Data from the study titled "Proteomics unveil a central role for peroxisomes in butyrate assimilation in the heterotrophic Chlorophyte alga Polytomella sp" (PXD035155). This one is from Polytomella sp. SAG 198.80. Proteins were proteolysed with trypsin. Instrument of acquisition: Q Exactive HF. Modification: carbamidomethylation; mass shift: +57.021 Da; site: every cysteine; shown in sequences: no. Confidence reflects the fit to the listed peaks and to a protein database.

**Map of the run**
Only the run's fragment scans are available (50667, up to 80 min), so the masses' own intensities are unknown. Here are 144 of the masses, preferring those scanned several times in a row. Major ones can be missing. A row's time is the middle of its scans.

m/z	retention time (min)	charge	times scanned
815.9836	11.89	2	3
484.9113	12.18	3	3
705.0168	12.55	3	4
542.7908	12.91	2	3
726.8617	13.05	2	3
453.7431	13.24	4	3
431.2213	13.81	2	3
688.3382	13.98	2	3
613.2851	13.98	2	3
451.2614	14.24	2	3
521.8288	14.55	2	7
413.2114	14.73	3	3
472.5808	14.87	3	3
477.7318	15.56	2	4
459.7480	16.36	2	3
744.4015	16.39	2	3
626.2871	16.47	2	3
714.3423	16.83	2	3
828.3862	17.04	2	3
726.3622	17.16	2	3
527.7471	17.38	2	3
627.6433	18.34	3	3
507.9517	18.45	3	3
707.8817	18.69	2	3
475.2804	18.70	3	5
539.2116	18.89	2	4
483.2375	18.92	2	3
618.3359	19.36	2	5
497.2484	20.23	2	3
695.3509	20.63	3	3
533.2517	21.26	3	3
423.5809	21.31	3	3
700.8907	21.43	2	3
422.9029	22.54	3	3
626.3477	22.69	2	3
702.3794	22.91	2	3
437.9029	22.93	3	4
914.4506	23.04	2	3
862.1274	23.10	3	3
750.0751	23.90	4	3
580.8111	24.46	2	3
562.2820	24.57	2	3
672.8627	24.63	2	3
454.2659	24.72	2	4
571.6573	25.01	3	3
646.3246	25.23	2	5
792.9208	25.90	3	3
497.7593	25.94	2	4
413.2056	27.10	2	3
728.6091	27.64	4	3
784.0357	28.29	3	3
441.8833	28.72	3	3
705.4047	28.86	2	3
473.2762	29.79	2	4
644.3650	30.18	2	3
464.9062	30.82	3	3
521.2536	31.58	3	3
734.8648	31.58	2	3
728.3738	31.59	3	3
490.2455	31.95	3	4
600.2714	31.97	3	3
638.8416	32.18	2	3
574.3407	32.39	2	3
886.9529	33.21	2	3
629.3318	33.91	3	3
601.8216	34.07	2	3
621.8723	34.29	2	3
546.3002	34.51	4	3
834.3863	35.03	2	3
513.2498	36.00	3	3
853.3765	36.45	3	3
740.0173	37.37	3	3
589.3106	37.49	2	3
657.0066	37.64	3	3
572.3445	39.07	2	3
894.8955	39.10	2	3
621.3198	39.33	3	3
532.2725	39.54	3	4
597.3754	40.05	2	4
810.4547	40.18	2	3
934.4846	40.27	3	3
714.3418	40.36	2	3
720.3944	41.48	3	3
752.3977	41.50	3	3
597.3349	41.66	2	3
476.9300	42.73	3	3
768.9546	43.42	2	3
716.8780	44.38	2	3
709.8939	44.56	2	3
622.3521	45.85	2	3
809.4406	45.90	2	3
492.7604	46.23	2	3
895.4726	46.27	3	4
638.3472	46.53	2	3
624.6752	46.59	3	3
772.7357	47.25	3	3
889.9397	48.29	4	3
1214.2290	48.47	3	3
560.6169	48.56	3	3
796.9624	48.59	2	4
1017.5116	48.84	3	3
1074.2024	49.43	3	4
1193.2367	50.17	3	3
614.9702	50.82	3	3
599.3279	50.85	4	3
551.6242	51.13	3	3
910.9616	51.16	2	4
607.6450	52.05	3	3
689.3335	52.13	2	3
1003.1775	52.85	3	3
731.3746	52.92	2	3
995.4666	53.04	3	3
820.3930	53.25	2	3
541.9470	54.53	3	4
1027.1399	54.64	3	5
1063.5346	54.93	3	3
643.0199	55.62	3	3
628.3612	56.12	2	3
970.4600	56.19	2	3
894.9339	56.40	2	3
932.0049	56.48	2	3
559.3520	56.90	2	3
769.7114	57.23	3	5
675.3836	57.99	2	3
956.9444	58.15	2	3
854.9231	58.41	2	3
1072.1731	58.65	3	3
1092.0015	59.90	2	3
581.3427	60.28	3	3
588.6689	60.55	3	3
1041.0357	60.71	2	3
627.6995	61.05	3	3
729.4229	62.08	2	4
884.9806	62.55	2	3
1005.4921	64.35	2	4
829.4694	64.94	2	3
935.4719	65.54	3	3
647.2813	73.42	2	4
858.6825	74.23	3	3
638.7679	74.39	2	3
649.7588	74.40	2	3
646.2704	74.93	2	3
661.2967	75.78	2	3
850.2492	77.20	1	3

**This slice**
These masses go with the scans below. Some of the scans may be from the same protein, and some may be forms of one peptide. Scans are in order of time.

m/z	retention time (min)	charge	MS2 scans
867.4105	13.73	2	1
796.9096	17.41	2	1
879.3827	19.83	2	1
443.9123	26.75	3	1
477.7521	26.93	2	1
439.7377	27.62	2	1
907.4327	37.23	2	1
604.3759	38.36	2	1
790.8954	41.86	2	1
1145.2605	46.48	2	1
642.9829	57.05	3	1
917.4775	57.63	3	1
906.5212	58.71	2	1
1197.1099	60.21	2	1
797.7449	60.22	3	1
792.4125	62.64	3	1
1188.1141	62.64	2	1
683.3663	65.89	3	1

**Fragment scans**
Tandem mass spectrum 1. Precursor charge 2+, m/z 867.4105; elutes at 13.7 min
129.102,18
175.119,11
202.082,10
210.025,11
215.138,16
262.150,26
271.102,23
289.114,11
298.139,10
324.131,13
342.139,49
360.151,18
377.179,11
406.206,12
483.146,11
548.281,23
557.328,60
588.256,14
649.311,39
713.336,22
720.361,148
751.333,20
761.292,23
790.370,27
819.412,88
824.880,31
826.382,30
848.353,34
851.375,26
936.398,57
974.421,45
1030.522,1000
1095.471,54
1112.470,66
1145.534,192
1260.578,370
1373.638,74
Proposed sequence: SNSAIDDPNVATAASSGR with an M+1 precursor (99%)
Source protein: MI domain-containing protein (PPAR00522_LOCUS3329, A0A7S0UMT9, Polytomella parva)
Peak identities: 175.119 y1; 202.082 b2; 271.102 b3-H2O; 289.114 b3; 342.139 b4-H2O; 360.151 b4; 406.206 y4; 548.281 y6; 588.256 b6; 720.361 y8; 1030.522 y11; 1260.578 y13

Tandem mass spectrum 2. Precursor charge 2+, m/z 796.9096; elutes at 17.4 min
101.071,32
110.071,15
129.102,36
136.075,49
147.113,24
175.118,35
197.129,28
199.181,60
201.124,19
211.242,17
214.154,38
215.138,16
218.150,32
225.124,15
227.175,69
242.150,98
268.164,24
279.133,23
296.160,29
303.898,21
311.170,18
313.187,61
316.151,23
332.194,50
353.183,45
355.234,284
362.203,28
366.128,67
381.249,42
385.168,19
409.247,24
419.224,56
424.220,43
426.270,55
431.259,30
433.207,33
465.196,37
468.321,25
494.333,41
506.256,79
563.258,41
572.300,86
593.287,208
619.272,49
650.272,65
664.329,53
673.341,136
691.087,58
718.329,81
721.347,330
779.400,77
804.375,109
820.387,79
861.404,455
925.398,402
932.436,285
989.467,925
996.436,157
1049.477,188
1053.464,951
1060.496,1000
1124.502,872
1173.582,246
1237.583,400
Proposed sequence: LLQLAGAGM(ox)GASSGGSAK with an M+1 precursor (99%)
Source protein: Uncharacterized protein (PPAR00522_LOCUS12472, A0A7S0UZZ1, Polytomella parva)
Peak identities: 101.071 immonium Q; 129.102 y1-H2O; 147.113 y1; 199.181 a2; 201.124 y2-NH3; 214.154 LQ-CO internal; 218.150 y2; 227.175 b2; 242.150 LQ internal; 313.187 QLA internal; 355.234 b3; 362.203 y4; 419.224 y5; 426.270 LQLA internal; 468.321 b4; 506.256 y6; 593.287 y7; 664.329 y8; 721.347 y9; 861.404 y11-CH4SO; 925.398 y11; 932.436 y12-CH4SO; 989.467 y13-CH4SO; 996.436 y12; 1053.464 y13; 1060.496 y14-CH4SO; 1124.502 y14; 1173.582 b13; 1237.583 y15

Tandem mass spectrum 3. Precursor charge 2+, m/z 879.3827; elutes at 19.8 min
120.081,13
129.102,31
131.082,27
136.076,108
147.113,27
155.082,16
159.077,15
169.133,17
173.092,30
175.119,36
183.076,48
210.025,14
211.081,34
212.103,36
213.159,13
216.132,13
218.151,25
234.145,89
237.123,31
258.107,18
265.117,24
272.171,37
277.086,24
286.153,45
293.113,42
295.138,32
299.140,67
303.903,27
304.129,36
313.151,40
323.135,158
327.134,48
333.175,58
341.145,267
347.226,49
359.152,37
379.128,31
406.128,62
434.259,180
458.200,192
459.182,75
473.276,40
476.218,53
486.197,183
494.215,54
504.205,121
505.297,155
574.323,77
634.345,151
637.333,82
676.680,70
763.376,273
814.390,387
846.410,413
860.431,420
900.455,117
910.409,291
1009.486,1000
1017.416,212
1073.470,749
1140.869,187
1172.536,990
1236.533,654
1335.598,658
Proposed sequence: EAGTYYYM(ox)EEASISK (99%)
Source protein: Uncharacterized protein (PPAR00522_LOCUS220, A0A7S0UMV4, Polytomella parva)
Peak identities: 129.102 y1-H2O; 136.076 immonium Y; 147.113 y1; 173.092 a2; 183.076 b2-H2O; 216.132 y2-H2O; 234.145 y2; 258.107 b3; 341.145 b4-H2O; 347.226 y3; 359.152 b4; 406.128 M(ox)EE internal; 434.259 y4; 504.205 b5-H2O; 505.297 y5; 634.345 y6; 763.376 y7; 846.410 y8-CH4SO; 910.409 y8; 1073.470 y9; 1172.536 y10-CH4SO; 1236.533 y10; 1335.598 y11-CH4SO

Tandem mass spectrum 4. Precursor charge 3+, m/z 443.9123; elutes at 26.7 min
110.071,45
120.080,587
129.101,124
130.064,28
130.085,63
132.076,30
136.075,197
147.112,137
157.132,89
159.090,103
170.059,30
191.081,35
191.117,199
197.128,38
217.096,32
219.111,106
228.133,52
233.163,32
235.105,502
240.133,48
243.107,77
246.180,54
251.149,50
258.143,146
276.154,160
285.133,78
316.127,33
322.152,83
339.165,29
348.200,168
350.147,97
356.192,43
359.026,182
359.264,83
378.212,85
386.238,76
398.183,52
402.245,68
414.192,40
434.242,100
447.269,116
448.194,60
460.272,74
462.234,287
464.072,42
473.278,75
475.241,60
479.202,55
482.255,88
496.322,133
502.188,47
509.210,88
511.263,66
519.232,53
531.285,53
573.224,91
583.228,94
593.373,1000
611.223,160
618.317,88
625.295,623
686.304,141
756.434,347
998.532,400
Proposed sequence: FALNQYPHLVK (99%)
Source protein: Uncharacterized protein (PPAR00522_LOCUS220, A0A7S0UMV4, Polytomella parva)
Peak identities: 110.071 immonium H; 120.080 immonium F; 129.101 y1-H2O; 130.085 y1-NH3; 136.075 immonium Y; 147.112 y1; 191.117 a2; 219.111 b2; 228.133 LN internal; 243.107 NQ internal; 246.180 y2; 251.149 HL internal; 348.200 PHL internal; 356.192 LNQ internal; 359.264 y3; 398.183 YPH internal; 434.242 y7-NH3++; 447.269 PHLV internal; 496.322 y4; 511.263 YPHL internal; 593.373 y5; 756.434 y6; 998.532 y8

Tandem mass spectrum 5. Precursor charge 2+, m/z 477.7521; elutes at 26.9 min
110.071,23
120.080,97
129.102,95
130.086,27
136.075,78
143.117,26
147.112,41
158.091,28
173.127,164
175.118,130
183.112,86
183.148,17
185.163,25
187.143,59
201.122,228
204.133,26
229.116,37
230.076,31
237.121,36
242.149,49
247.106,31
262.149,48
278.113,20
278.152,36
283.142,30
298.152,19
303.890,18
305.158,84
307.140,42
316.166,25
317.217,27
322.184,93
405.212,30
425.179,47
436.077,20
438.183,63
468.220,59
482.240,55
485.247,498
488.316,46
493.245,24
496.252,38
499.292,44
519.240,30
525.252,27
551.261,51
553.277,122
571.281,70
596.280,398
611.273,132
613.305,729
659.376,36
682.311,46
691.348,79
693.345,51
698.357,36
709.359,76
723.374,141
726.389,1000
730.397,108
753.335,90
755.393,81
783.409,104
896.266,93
Proposed sequence: EVLQYFR (98%)
Source protein: Uncharacterized protein (PPAR00522_LOCUS220, A0A7S0UMV4, Polytomella parva)
Peak identities: 120.080 immonium F; 136.075 immonium Y; 158.091 y1-NH3; 175.118 y1; 201.122 a2; 229.116 b2; 242.149 LQ internal; 305.158 y2-NH3; 322.184 y2; 405.212 LQY internal; 468.220 y3-NH3; 485.247 y3; 596.280 y4-NH3; 613.305 y4; 709.359 y5-NH3; 726.389 y5

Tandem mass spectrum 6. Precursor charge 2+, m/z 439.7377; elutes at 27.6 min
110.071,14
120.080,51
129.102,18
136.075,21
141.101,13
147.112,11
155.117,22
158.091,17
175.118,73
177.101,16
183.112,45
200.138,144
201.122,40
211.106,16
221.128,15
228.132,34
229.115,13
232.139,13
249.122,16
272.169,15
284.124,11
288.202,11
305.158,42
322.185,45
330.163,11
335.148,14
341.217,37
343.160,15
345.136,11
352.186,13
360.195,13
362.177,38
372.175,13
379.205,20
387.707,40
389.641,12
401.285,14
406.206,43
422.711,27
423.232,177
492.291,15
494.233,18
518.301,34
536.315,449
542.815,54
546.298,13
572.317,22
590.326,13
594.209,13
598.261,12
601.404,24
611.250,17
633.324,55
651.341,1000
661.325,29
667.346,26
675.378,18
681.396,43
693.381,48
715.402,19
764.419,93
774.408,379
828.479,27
Proposed sequence: NLDITFR (99%)
Source protein: Uncharacterized protein (PPAR00522_LOCUS220, A0A7S0UMV4, Polytomella parva)
Peak identities: 120.080 immonium F; 158.091 y1-NH3; 175.118 y1; 200.138 a2; 201.122 LD-CO internal; 211.106 b2-NH3; 221.128 TF-CO internal; 228.132 b2; 229.115 LD internal; 249.122 TF internal; 305.158 y2-NH3; 322.185 y2; 330.163 DIT internal; 343.160 b3; 406.206 y3-NH3; 423.232 y3; 518.301 y4-H2O; 536.315 y4; 651.341 y5; 764.419 y6

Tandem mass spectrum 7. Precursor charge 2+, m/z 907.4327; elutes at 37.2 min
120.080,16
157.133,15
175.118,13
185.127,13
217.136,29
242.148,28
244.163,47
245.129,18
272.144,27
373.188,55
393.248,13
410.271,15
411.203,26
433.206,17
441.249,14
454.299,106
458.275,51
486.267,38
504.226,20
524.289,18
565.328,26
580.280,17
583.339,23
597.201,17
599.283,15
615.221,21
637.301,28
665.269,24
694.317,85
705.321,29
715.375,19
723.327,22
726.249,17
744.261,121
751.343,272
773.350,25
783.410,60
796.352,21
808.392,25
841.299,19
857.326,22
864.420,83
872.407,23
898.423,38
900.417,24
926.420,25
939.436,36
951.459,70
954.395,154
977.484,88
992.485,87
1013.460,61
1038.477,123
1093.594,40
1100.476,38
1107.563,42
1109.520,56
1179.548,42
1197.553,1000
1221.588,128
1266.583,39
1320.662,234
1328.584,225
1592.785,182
Proposed sequence: MLAGLMPSDDAEEPLPK (99%)
Source protein: Uncharacterized protein (PPAR00522_LOCUS220, A0A7S0UMV4, Polytomella parva)
Peak identities: 157.133 LA-CO internal; 185.127 LA internal; 217.136 a2; 242.148 LAG internal; 244.163 y2; 245.129 b2; 373.188 b4; 454.299 y4; 458.275 a5; 486.267 b5; 565.328 y5-H2O; 583.339 y5; 599.283 y11++; 615.221 PSDDAE internal; 783.410 y7; 898.423 precursor-H2O++; 1013.460 y9; 1179.548 y11-H2O; 1197.553 y11; 1328.584 y12

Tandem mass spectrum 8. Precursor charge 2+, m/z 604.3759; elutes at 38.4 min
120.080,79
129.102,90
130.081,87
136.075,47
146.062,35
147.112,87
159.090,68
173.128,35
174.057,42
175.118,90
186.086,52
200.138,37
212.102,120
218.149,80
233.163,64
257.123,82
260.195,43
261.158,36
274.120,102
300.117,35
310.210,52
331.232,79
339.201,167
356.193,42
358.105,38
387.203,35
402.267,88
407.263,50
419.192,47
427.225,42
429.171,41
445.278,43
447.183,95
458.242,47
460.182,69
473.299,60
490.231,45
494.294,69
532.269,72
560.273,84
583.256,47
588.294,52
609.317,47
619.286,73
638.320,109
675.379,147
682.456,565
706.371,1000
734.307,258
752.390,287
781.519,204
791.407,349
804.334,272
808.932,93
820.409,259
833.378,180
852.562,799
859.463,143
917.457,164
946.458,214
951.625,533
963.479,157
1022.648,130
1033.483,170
Proposed sequence: NAAVAVPIILAR (99%)
Source protein: Histone deacetylase interacting domain-containing protein (PPAR00522_LOCUS20700, A0A7S0VM12, Polytomella parva)
Peak identities: 175.118 y1; 186.086 b2; 257.123 b3; 310.210 VPI internal; 356.193 b4; 427.225 b5; 682.456 y6; 781.519 y7; 852.562 y8; 951.625 y9

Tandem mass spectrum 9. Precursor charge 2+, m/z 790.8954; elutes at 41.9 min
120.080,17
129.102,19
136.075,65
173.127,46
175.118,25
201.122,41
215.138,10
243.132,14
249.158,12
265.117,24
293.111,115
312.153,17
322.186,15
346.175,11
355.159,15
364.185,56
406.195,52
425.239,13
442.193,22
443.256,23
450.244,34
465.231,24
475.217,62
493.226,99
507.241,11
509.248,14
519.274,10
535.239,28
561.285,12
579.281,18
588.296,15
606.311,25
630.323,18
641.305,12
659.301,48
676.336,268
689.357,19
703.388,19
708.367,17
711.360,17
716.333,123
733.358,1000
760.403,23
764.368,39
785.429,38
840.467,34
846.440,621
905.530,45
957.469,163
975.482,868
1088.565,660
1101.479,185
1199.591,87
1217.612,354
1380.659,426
Proposed sequence: SIYEIEIGPEQFR (99%)
Source protein: Uncharacterized protein (PPAR00522_LOCUS17178, A0A7S0VKD5, Polytomella parva)
Peak identities: 120.080 immonium F; 136.075 immonium Y; 173.127 a2; 175.118 y1; 201.122 b2; 215.138 EI-CO internal; 243.132 EI internal; 265.117 YE-CO internal; 293.111 YE internal; 322.186 y2; 346.175 b3-H2O; 355.159 PEQ internal; 364.185 b3; 406.195 IYE internal; 450.244 y3; 465.231 a4; 475.217 b4-H2O; 493.226 b4; 519.274 IYEI internal; 535.239 YEIE internal; 579.281 y4; 588.296 b5-H2O; 606.311 b5; 676.336 y5; 716.333 y6-NH3; 733.358 y6; 846.440 y7; 957.469 y8-H2O; 975.482 y8; 1088.565 y9; 1199.591 y10-H2O; 1217.612 y10; 1380.659 y11

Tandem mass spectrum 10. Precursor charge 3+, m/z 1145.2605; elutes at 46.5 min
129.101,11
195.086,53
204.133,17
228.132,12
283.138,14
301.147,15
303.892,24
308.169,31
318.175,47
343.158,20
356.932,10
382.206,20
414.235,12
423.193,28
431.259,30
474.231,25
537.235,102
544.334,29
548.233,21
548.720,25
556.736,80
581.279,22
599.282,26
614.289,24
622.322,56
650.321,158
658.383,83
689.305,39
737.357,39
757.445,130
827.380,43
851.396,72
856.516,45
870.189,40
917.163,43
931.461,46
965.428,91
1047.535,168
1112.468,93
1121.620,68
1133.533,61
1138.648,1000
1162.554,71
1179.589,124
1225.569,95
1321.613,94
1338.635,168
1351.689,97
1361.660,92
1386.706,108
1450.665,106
Proposed sequence: unassigned

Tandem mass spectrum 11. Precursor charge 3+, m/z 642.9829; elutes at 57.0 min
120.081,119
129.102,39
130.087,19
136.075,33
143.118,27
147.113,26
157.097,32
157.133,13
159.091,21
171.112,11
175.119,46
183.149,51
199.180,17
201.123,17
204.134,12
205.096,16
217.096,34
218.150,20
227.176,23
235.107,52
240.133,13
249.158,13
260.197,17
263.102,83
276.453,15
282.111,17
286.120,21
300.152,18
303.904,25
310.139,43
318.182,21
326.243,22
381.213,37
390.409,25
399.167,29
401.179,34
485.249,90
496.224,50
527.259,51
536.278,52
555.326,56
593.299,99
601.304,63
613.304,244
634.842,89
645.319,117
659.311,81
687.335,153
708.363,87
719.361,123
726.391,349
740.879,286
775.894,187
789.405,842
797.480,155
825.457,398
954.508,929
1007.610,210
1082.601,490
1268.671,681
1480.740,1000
Relative to scan 5, this peptide measures about 972.44 Da heavier. Recurring here: scan 5's y1, y3, y4 and y5.
Proposed sequence: FDSPPDWKEVLQYFR (99%)
Source protein: Uncharacterized protein (PPAR00522_LOCUS220, A0A7S0UMV4, Polytomella parva)
Peak identities: 120.081 immonium F; 136.075 immonium Y; 159.091 immonium W; 175.119 y1; 235.107 a2; 263.102 b2; 310.139 PPD internal; 399.167 PDW internal; 485.249 y3; 527.259 PDWK internal; 613.304 y4; 634.842 y9++; 726.391 y5; 740.879 y11++; 789.405 y12++; 825.457 y6; 954.508 y7; 1082.601 y8; 1268.671 y9; 1480.740 y11

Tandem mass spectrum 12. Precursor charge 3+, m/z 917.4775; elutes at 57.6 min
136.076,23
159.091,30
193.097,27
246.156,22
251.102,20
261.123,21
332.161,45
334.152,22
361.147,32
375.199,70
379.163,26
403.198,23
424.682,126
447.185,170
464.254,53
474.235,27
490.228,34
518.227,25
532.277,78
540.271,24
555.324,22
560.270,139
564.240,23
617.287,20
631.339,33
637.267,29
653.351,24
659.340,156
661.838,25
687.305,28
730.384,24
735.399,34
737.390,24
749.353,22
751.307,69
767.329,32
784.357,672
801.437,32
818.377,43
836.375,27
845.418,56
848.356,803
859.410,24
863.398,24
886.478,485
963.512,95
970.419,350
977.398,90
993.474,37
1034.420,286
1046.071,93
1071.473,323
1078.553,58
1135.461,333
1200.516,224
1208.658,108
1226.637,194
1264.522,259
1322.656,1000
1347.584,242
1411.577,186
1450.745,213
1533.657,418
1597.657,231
Proposed sequence: GYNPEVVDLISLKPFDLDTVSSSVR (90%)
Source protein: pyruvate dehydrogenase (acetyl-transferring) (PPAR00522_LOCUS17302, A0A7S0VAF1, Polytomella parva)
Peak identities: 136.076 immonium Y; 193.097 a2; 661.838 y12++; 735.399 y7; 963.512 y9; 1046.071 y19++; 1078.553 y10; 1208.658 y22++; 1322.656 y12; 1450.745 y13

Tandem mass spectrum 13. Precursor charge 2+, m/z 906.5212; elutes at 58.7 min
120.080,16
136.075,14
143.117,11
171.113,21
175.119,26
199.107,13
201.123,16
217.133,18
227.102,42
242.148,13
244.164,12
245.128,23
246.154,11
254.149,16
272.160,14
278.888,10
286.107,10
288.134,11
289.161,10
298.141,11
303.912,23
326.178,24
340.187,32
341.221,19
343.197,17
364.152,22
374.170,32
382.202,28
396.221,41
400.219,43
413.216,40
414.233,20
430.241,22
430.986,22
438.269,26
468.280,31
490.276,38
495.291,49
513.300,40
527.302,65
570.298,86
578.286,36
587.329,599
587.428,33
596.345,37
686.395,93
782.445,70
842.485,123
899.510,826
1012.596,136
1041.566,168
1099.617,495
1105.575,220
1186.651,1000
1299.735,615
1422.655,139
Proposed sequence: AVTAGLLSSLGGVVPPFAR (99%)
Source protein: Uncharacterized protein (PPAR00522_LOCUS14333, A0A7S0VCV6, Polytomella parva)
Peak identities: 120.080 immonium F; 143.117 a2; 171.113 b2; 175.119 y1; 201.123 VT internal; 217.133 PF-CO internal; 242.148 AGL internal; 244.164 a3; 245.128 PF internal; 246.154 y2; 254.149 b3-H2O; 272.160 b3; 343.197 b4; 382.202 b5-H2O; 400.219 b5; 413.216 PPFA internal; 490.276 y4; 495.291 b6-H2O; 513.300 b6; 570.298 y5-NH3; 587.329 y5; 686.395 y6; 782.445 b9-H2O; 842.485 y8; 899.510 y9; 1012.596 y10; 1099.617 y11; 1186.651 y12; 1299.735 y13

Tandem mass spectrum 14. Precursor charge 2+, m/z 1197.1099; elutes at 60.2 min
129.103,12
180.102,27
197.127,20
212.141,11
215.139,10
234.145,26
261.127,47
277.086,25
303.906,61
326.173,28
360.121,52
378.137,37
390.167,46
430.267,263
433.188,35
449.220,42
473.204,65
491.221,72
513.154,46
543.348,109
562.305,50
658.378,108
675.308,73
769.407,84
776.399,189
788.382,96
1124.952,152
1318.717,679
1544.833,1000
Proposed sequence: IM(ox)ETLENPEPFGFIVDLPVSK with an M+2 precursor (80%); alternatively IM(ox)ETLEN(deam)PEPFGFIVDLPVSK with an M+1 precursor (10%)
The 1 Da shift has two readings: isotope or deamidation.
Source protein: Uncharacterized protein (PPAR00522_LOCUS8860, A0A7S0YEV9, Polytomella parva)
Peak identities for the first candidate: 129.103 y1-H2O; 197.127 b2-CH4SO; 215.139 TL internal; 234.145 y2; 261.127 b2; 277.086 M(ox)E internal; 326.173 b3-CH4SO; 390.167 b3; 430.267 y4; 449.220 PFGF internal; 473.204 b4-H2O; 491.221 b4; 543.348 y5; 562.305 PFGFI internal; 658.378 y6; 1318.717 y12; 1544.833 y14

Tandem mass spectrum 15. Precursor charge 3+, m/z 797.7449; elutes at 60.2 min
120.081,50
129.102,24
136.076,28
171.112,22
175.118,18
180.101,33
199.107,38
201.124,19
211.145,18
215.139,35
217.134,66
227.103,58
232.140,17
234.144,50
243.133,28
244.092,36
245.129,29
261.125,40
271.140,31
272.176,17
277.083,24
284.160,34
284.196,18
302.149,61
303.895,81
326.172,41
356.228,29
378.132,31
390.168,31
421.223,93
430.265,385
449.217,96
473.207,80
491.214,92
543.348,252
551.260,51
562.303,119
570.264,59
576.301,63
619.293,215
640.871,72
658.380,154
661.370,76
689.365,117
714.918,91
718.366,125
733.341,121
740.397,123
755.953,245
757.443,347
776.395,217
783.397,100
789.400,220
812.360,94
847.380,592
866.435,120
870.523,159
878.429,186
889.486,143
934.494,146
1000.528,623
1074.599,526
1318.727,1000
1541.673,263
Proposed sequence: IM(ox)ETLENPEPFGFIVDLPVSK (99%)
Source protein: Uncharacterized protein (PPAR00522_LOCUS8860, A0A7S0YEV9, Polytomella parva)
Peak identities: 120.081 immonium F; 129.102 y1-H2O; 199.107 PE-CO internal; 215.139 TL internal; 217.134 PF-CO internal; 227.103 PE internal; 234.144 y2; 243.133 LE internal; 244.092 EN internal; 245.129 PF internal; 261.125 b2; 272.176 y5++; 277.083 M(ox)E internal; 284.160 PVS internal; 302.149 PFG internal; 326.172 b3-CH4SO; 378.132 M(ox)ET internal; 390.168 b3; 430.265 y4; 449.217 PFGF internal; 473.207 b4-H2O; 491.214 b4; 543.348 y5; 562.303 PFGFI internal; 658.380 y6; 661.370 PFGFIV internal; 733.341 b6; 757.443 y7; 847.380 b7; 870.523 y8; 1318.727 y12

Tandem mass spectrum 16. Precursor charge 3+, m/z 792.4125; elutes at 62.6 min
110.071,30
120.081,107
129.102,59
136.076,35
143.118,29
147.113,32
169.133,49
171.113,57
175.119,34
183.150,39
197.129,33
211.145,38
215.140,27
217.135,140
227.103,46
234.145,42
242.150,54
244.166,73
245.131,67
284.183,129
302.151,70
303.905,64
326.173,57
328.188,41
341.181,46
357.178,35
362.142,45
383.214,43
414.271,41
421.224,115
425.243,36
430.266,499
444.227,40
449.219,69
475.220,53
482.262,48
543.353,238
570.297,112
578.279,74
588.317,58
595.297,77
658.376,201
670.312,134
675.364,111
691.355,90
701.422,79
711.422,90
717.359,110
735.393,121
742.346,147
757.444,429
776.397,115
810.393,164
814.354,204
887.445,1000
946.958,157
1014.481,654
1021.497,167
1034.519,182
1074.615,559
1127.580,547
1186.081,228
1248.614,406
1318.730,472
Relative to scan 15, the neutral mass is about 16.00 Da lighter. Shared peaks include that scan's y2, y4, y5, y6, y7 and y12. Shifted by that mass: that scan's b2 to 245.131, b4 to 475.220, b6 to 717.359.
Proposed sequence: IMETLENPEPFGFIVDLPVSK (99%)
Source protein: Uncharacterized protein (PPAR00522_LOCUS8860, A0A7S0YEV9, Polytomella parva)
Peak identities: 120.081 immonium F; 129.102 y1-H2O; 147.113 y1; 217.135 a2; 234.145 y2; 245.131 b2; 302.151 PFG internal; 326.173 DLP internal; 328.188 IVD internal; 357.178 LEN internal; 425.243 VDLP internal; 430.266 y4; 449.219 PFGF internal; 475.220 b4; 543.353 y5; 570.297 b5-H2O; 588.317 b5; 658.376 y6; 717.359 b6; 757.444 y7; 814.354 b7-NH3; 1074.615 y10; 1318.730 y12
Likely co-fragmented peptide: VAIM(ox)GVGGLGHLAIQFAHAMGCDVTAIDVFPDKEAEAK/5 at m/z 791.80, with 171.113 b2; 675.364 y6; 887.445 y8; 1034.519 y9; 1248.614 y11

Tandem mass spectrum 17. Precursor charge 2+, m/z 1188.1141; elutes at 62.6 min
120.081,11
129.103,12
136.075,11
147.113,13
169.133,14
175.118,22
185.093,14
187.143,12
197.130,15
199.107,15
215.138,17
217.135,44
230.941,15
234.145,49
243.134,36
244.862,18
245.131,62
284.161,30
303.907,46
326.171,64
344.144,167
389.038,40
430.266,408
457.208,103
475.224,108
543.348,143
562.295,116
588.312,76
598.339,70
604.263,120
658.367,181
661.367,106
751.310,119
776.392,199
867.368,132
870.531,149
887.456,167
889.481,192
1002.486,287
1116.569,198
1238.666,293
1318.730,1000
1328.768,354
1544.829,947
Same neutral mass as scan 16, in a different charge state and at about the same time. The peaks in common include that scan's b4, b5, y1, y2, y4, y5, y6 and y12.
Proposed sequence: IMETLENPEPFGFIVDLPVSK (99%)
Source protein: Uncharacterized protein (PPAR00522_LOCUS8860, A0A7S0YEV9, Polytomella parva)
Peak identities: 120.081 immonium F; 129.103 y1-H2O; 147.113 y1; 169.133 PV-CO internal; 187.143 TL-CO internal; 197.130 PV internal; 215.138 TL internal; 217.135 a2; 234.145 y2; 243.134 LE internal; 245.131 b2; 284.161 PVS internal; 326.171 DLP internal; 430.266 y4; 457.208 b4-H2O; 475.224 b4; 543.348 y5; 588.312 b5; 658.367 y6; 661.367 PFGFIV internal; 870.531 y8; 1318.730 y12; 1544.829 y14

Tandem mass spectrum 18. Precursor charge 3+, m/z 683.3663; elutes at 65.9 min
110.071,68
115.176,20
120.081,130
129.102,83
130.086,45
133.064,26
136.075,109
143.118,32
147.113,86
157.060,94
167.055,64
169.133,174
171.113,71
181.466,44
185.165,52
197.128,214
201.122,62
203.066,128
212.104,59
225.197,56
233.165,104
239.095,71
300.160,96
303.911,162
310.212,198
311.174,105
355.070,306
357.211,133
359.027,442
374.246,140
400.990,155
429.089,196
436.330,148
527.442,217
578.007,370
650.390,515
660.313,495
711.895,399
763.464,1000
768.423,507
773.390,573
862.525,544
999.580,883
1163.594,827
Proposed sequence: SDNPVIFFEHVLLYNLK (99%)
Source protein: pyruvate dehydrogenase (acetyl-transferring) (PPAR00522_LOCUS17302, A0A7S0VAF1, Polytomella parva)
Peak identities: 110.071 immonium H; 120.081 immonium F; 129.102 y1-H2O; 130.086 y1-NH3; 136.075 immonium Y; 147.113 y1; 169.133 PV-CO internal; 197.128 PV internal; 203.066 b2; 212.104 NP internal; 310.212 PVI internal; 357.211 y3-NH3; 374.246 y3; 650.390 y5; 711.895 y11++; 763.464 y6; 768.423 y12++; 773.390 b7; 862.525 y7; 999.580 y8

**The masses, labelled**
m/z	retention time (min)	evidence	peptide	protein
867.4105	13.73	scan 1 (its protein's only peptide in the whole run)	SNSAIDDPNVATAASSGR with an M+1 precursor	MI domain-containing protein (A0A7S0UMT9) (rests on one peptide)
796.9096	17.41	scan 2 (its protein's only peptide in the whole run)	LLQLAGAGM(ox)GASSGGSAK with an M+1 precursor	Uncharacterized protein (A0A7S0UZZ1) (rests on one peptide)
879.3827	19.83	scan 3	EAGTYYYM(ox)EEASISK	Uncharacterized protein (A0A7S0UMV4)
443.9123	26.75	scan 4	FALNQYPHLVK	Uncharacterized protein (A0A7S0UMV4)
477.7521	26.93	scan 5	EVLQYFR	Uncharacterized protein (A0A7S0UMV4)
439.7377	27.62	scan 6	NLDITFR	Uncharacterized protein (A0A7S0UMV4)
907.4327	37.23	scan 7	MLAGLMPSDDAEEPLPK	Uncharacterized protein (A0A7S0UMV4)
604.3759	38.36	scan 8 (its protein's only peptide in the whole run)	NAAVAVPIILAR	Histone deacetylase interacting domain-containing protein (A0A7S0VM12) (rests on one peptide)
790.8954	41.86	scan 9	SIYEIEIGPEQFR	Uncharacterized protein (A0A7S0VKD5)
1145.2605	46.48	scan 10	not assigned	-
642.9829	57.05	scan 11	FDSPPDWKEVLQYFR	Uncharacterized protein (A0A7S0UMV4)
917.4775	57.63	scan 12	GYNPEVVDLISLKPFDLDTVSSSVR	pyruvate dehydrogenase (acetyl-transferring) (A0A7S0VAF1)
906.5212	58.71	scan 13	AVTAGLLSSLGGVVPPFAR	Uncharacterized protein (A0A7S0VCV6)
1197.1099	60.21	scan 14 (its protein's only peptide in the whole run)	IM(ox)ETLENPEPFGFIVDLPVSK with an M+2 precursor (uncertain)	Uncharacterized protein (A0A7S0YEV9) (rests on one peptide)
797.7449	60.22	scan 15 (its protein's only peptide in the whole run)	IM(ox)ETLENPEPFGFIVDLPVSK	Uncharacterized protein (A0A7S0YEV9) (rests on one peptide)
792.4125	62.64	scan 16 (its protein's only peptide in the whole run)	IMETLENPEPFGFIVDLPVSK	Uncharacterized protein (A0A7S0YEV9) (rests on one peptide)
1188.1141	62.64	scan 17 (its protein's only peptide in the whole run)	IMETLENPEPFGFIVDLPVSK	Uncharacterized protein (A0A7S0YEV9) (rests on one peptide)
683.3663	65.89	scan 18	SDNPVIFFEHVLLYNLK	pyruvate dehydrogenase (acetyl-transferring) (A0A7S0VAF1)

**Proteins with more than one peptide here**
- Scans 3, 4, 5, 6, 7 and 11: 6 peptides of Uncharacterized protein (PPAR00522_LOCUS220, A0A7S0UMV4, Polytomella parva). These scans cover residues 145-159, 361-371, 407-423, 578-584 and 607-621 of its 638 residues.
- Scans 12 and 18: 2 peptides of pyruvate dehydrogenase (acetyl-transferring) (PPAR00522_LOCUS17302, A0A7S0VAF1, Polytomella parva). These scans cover residues 209-225 and 272-296 of its 400 residues.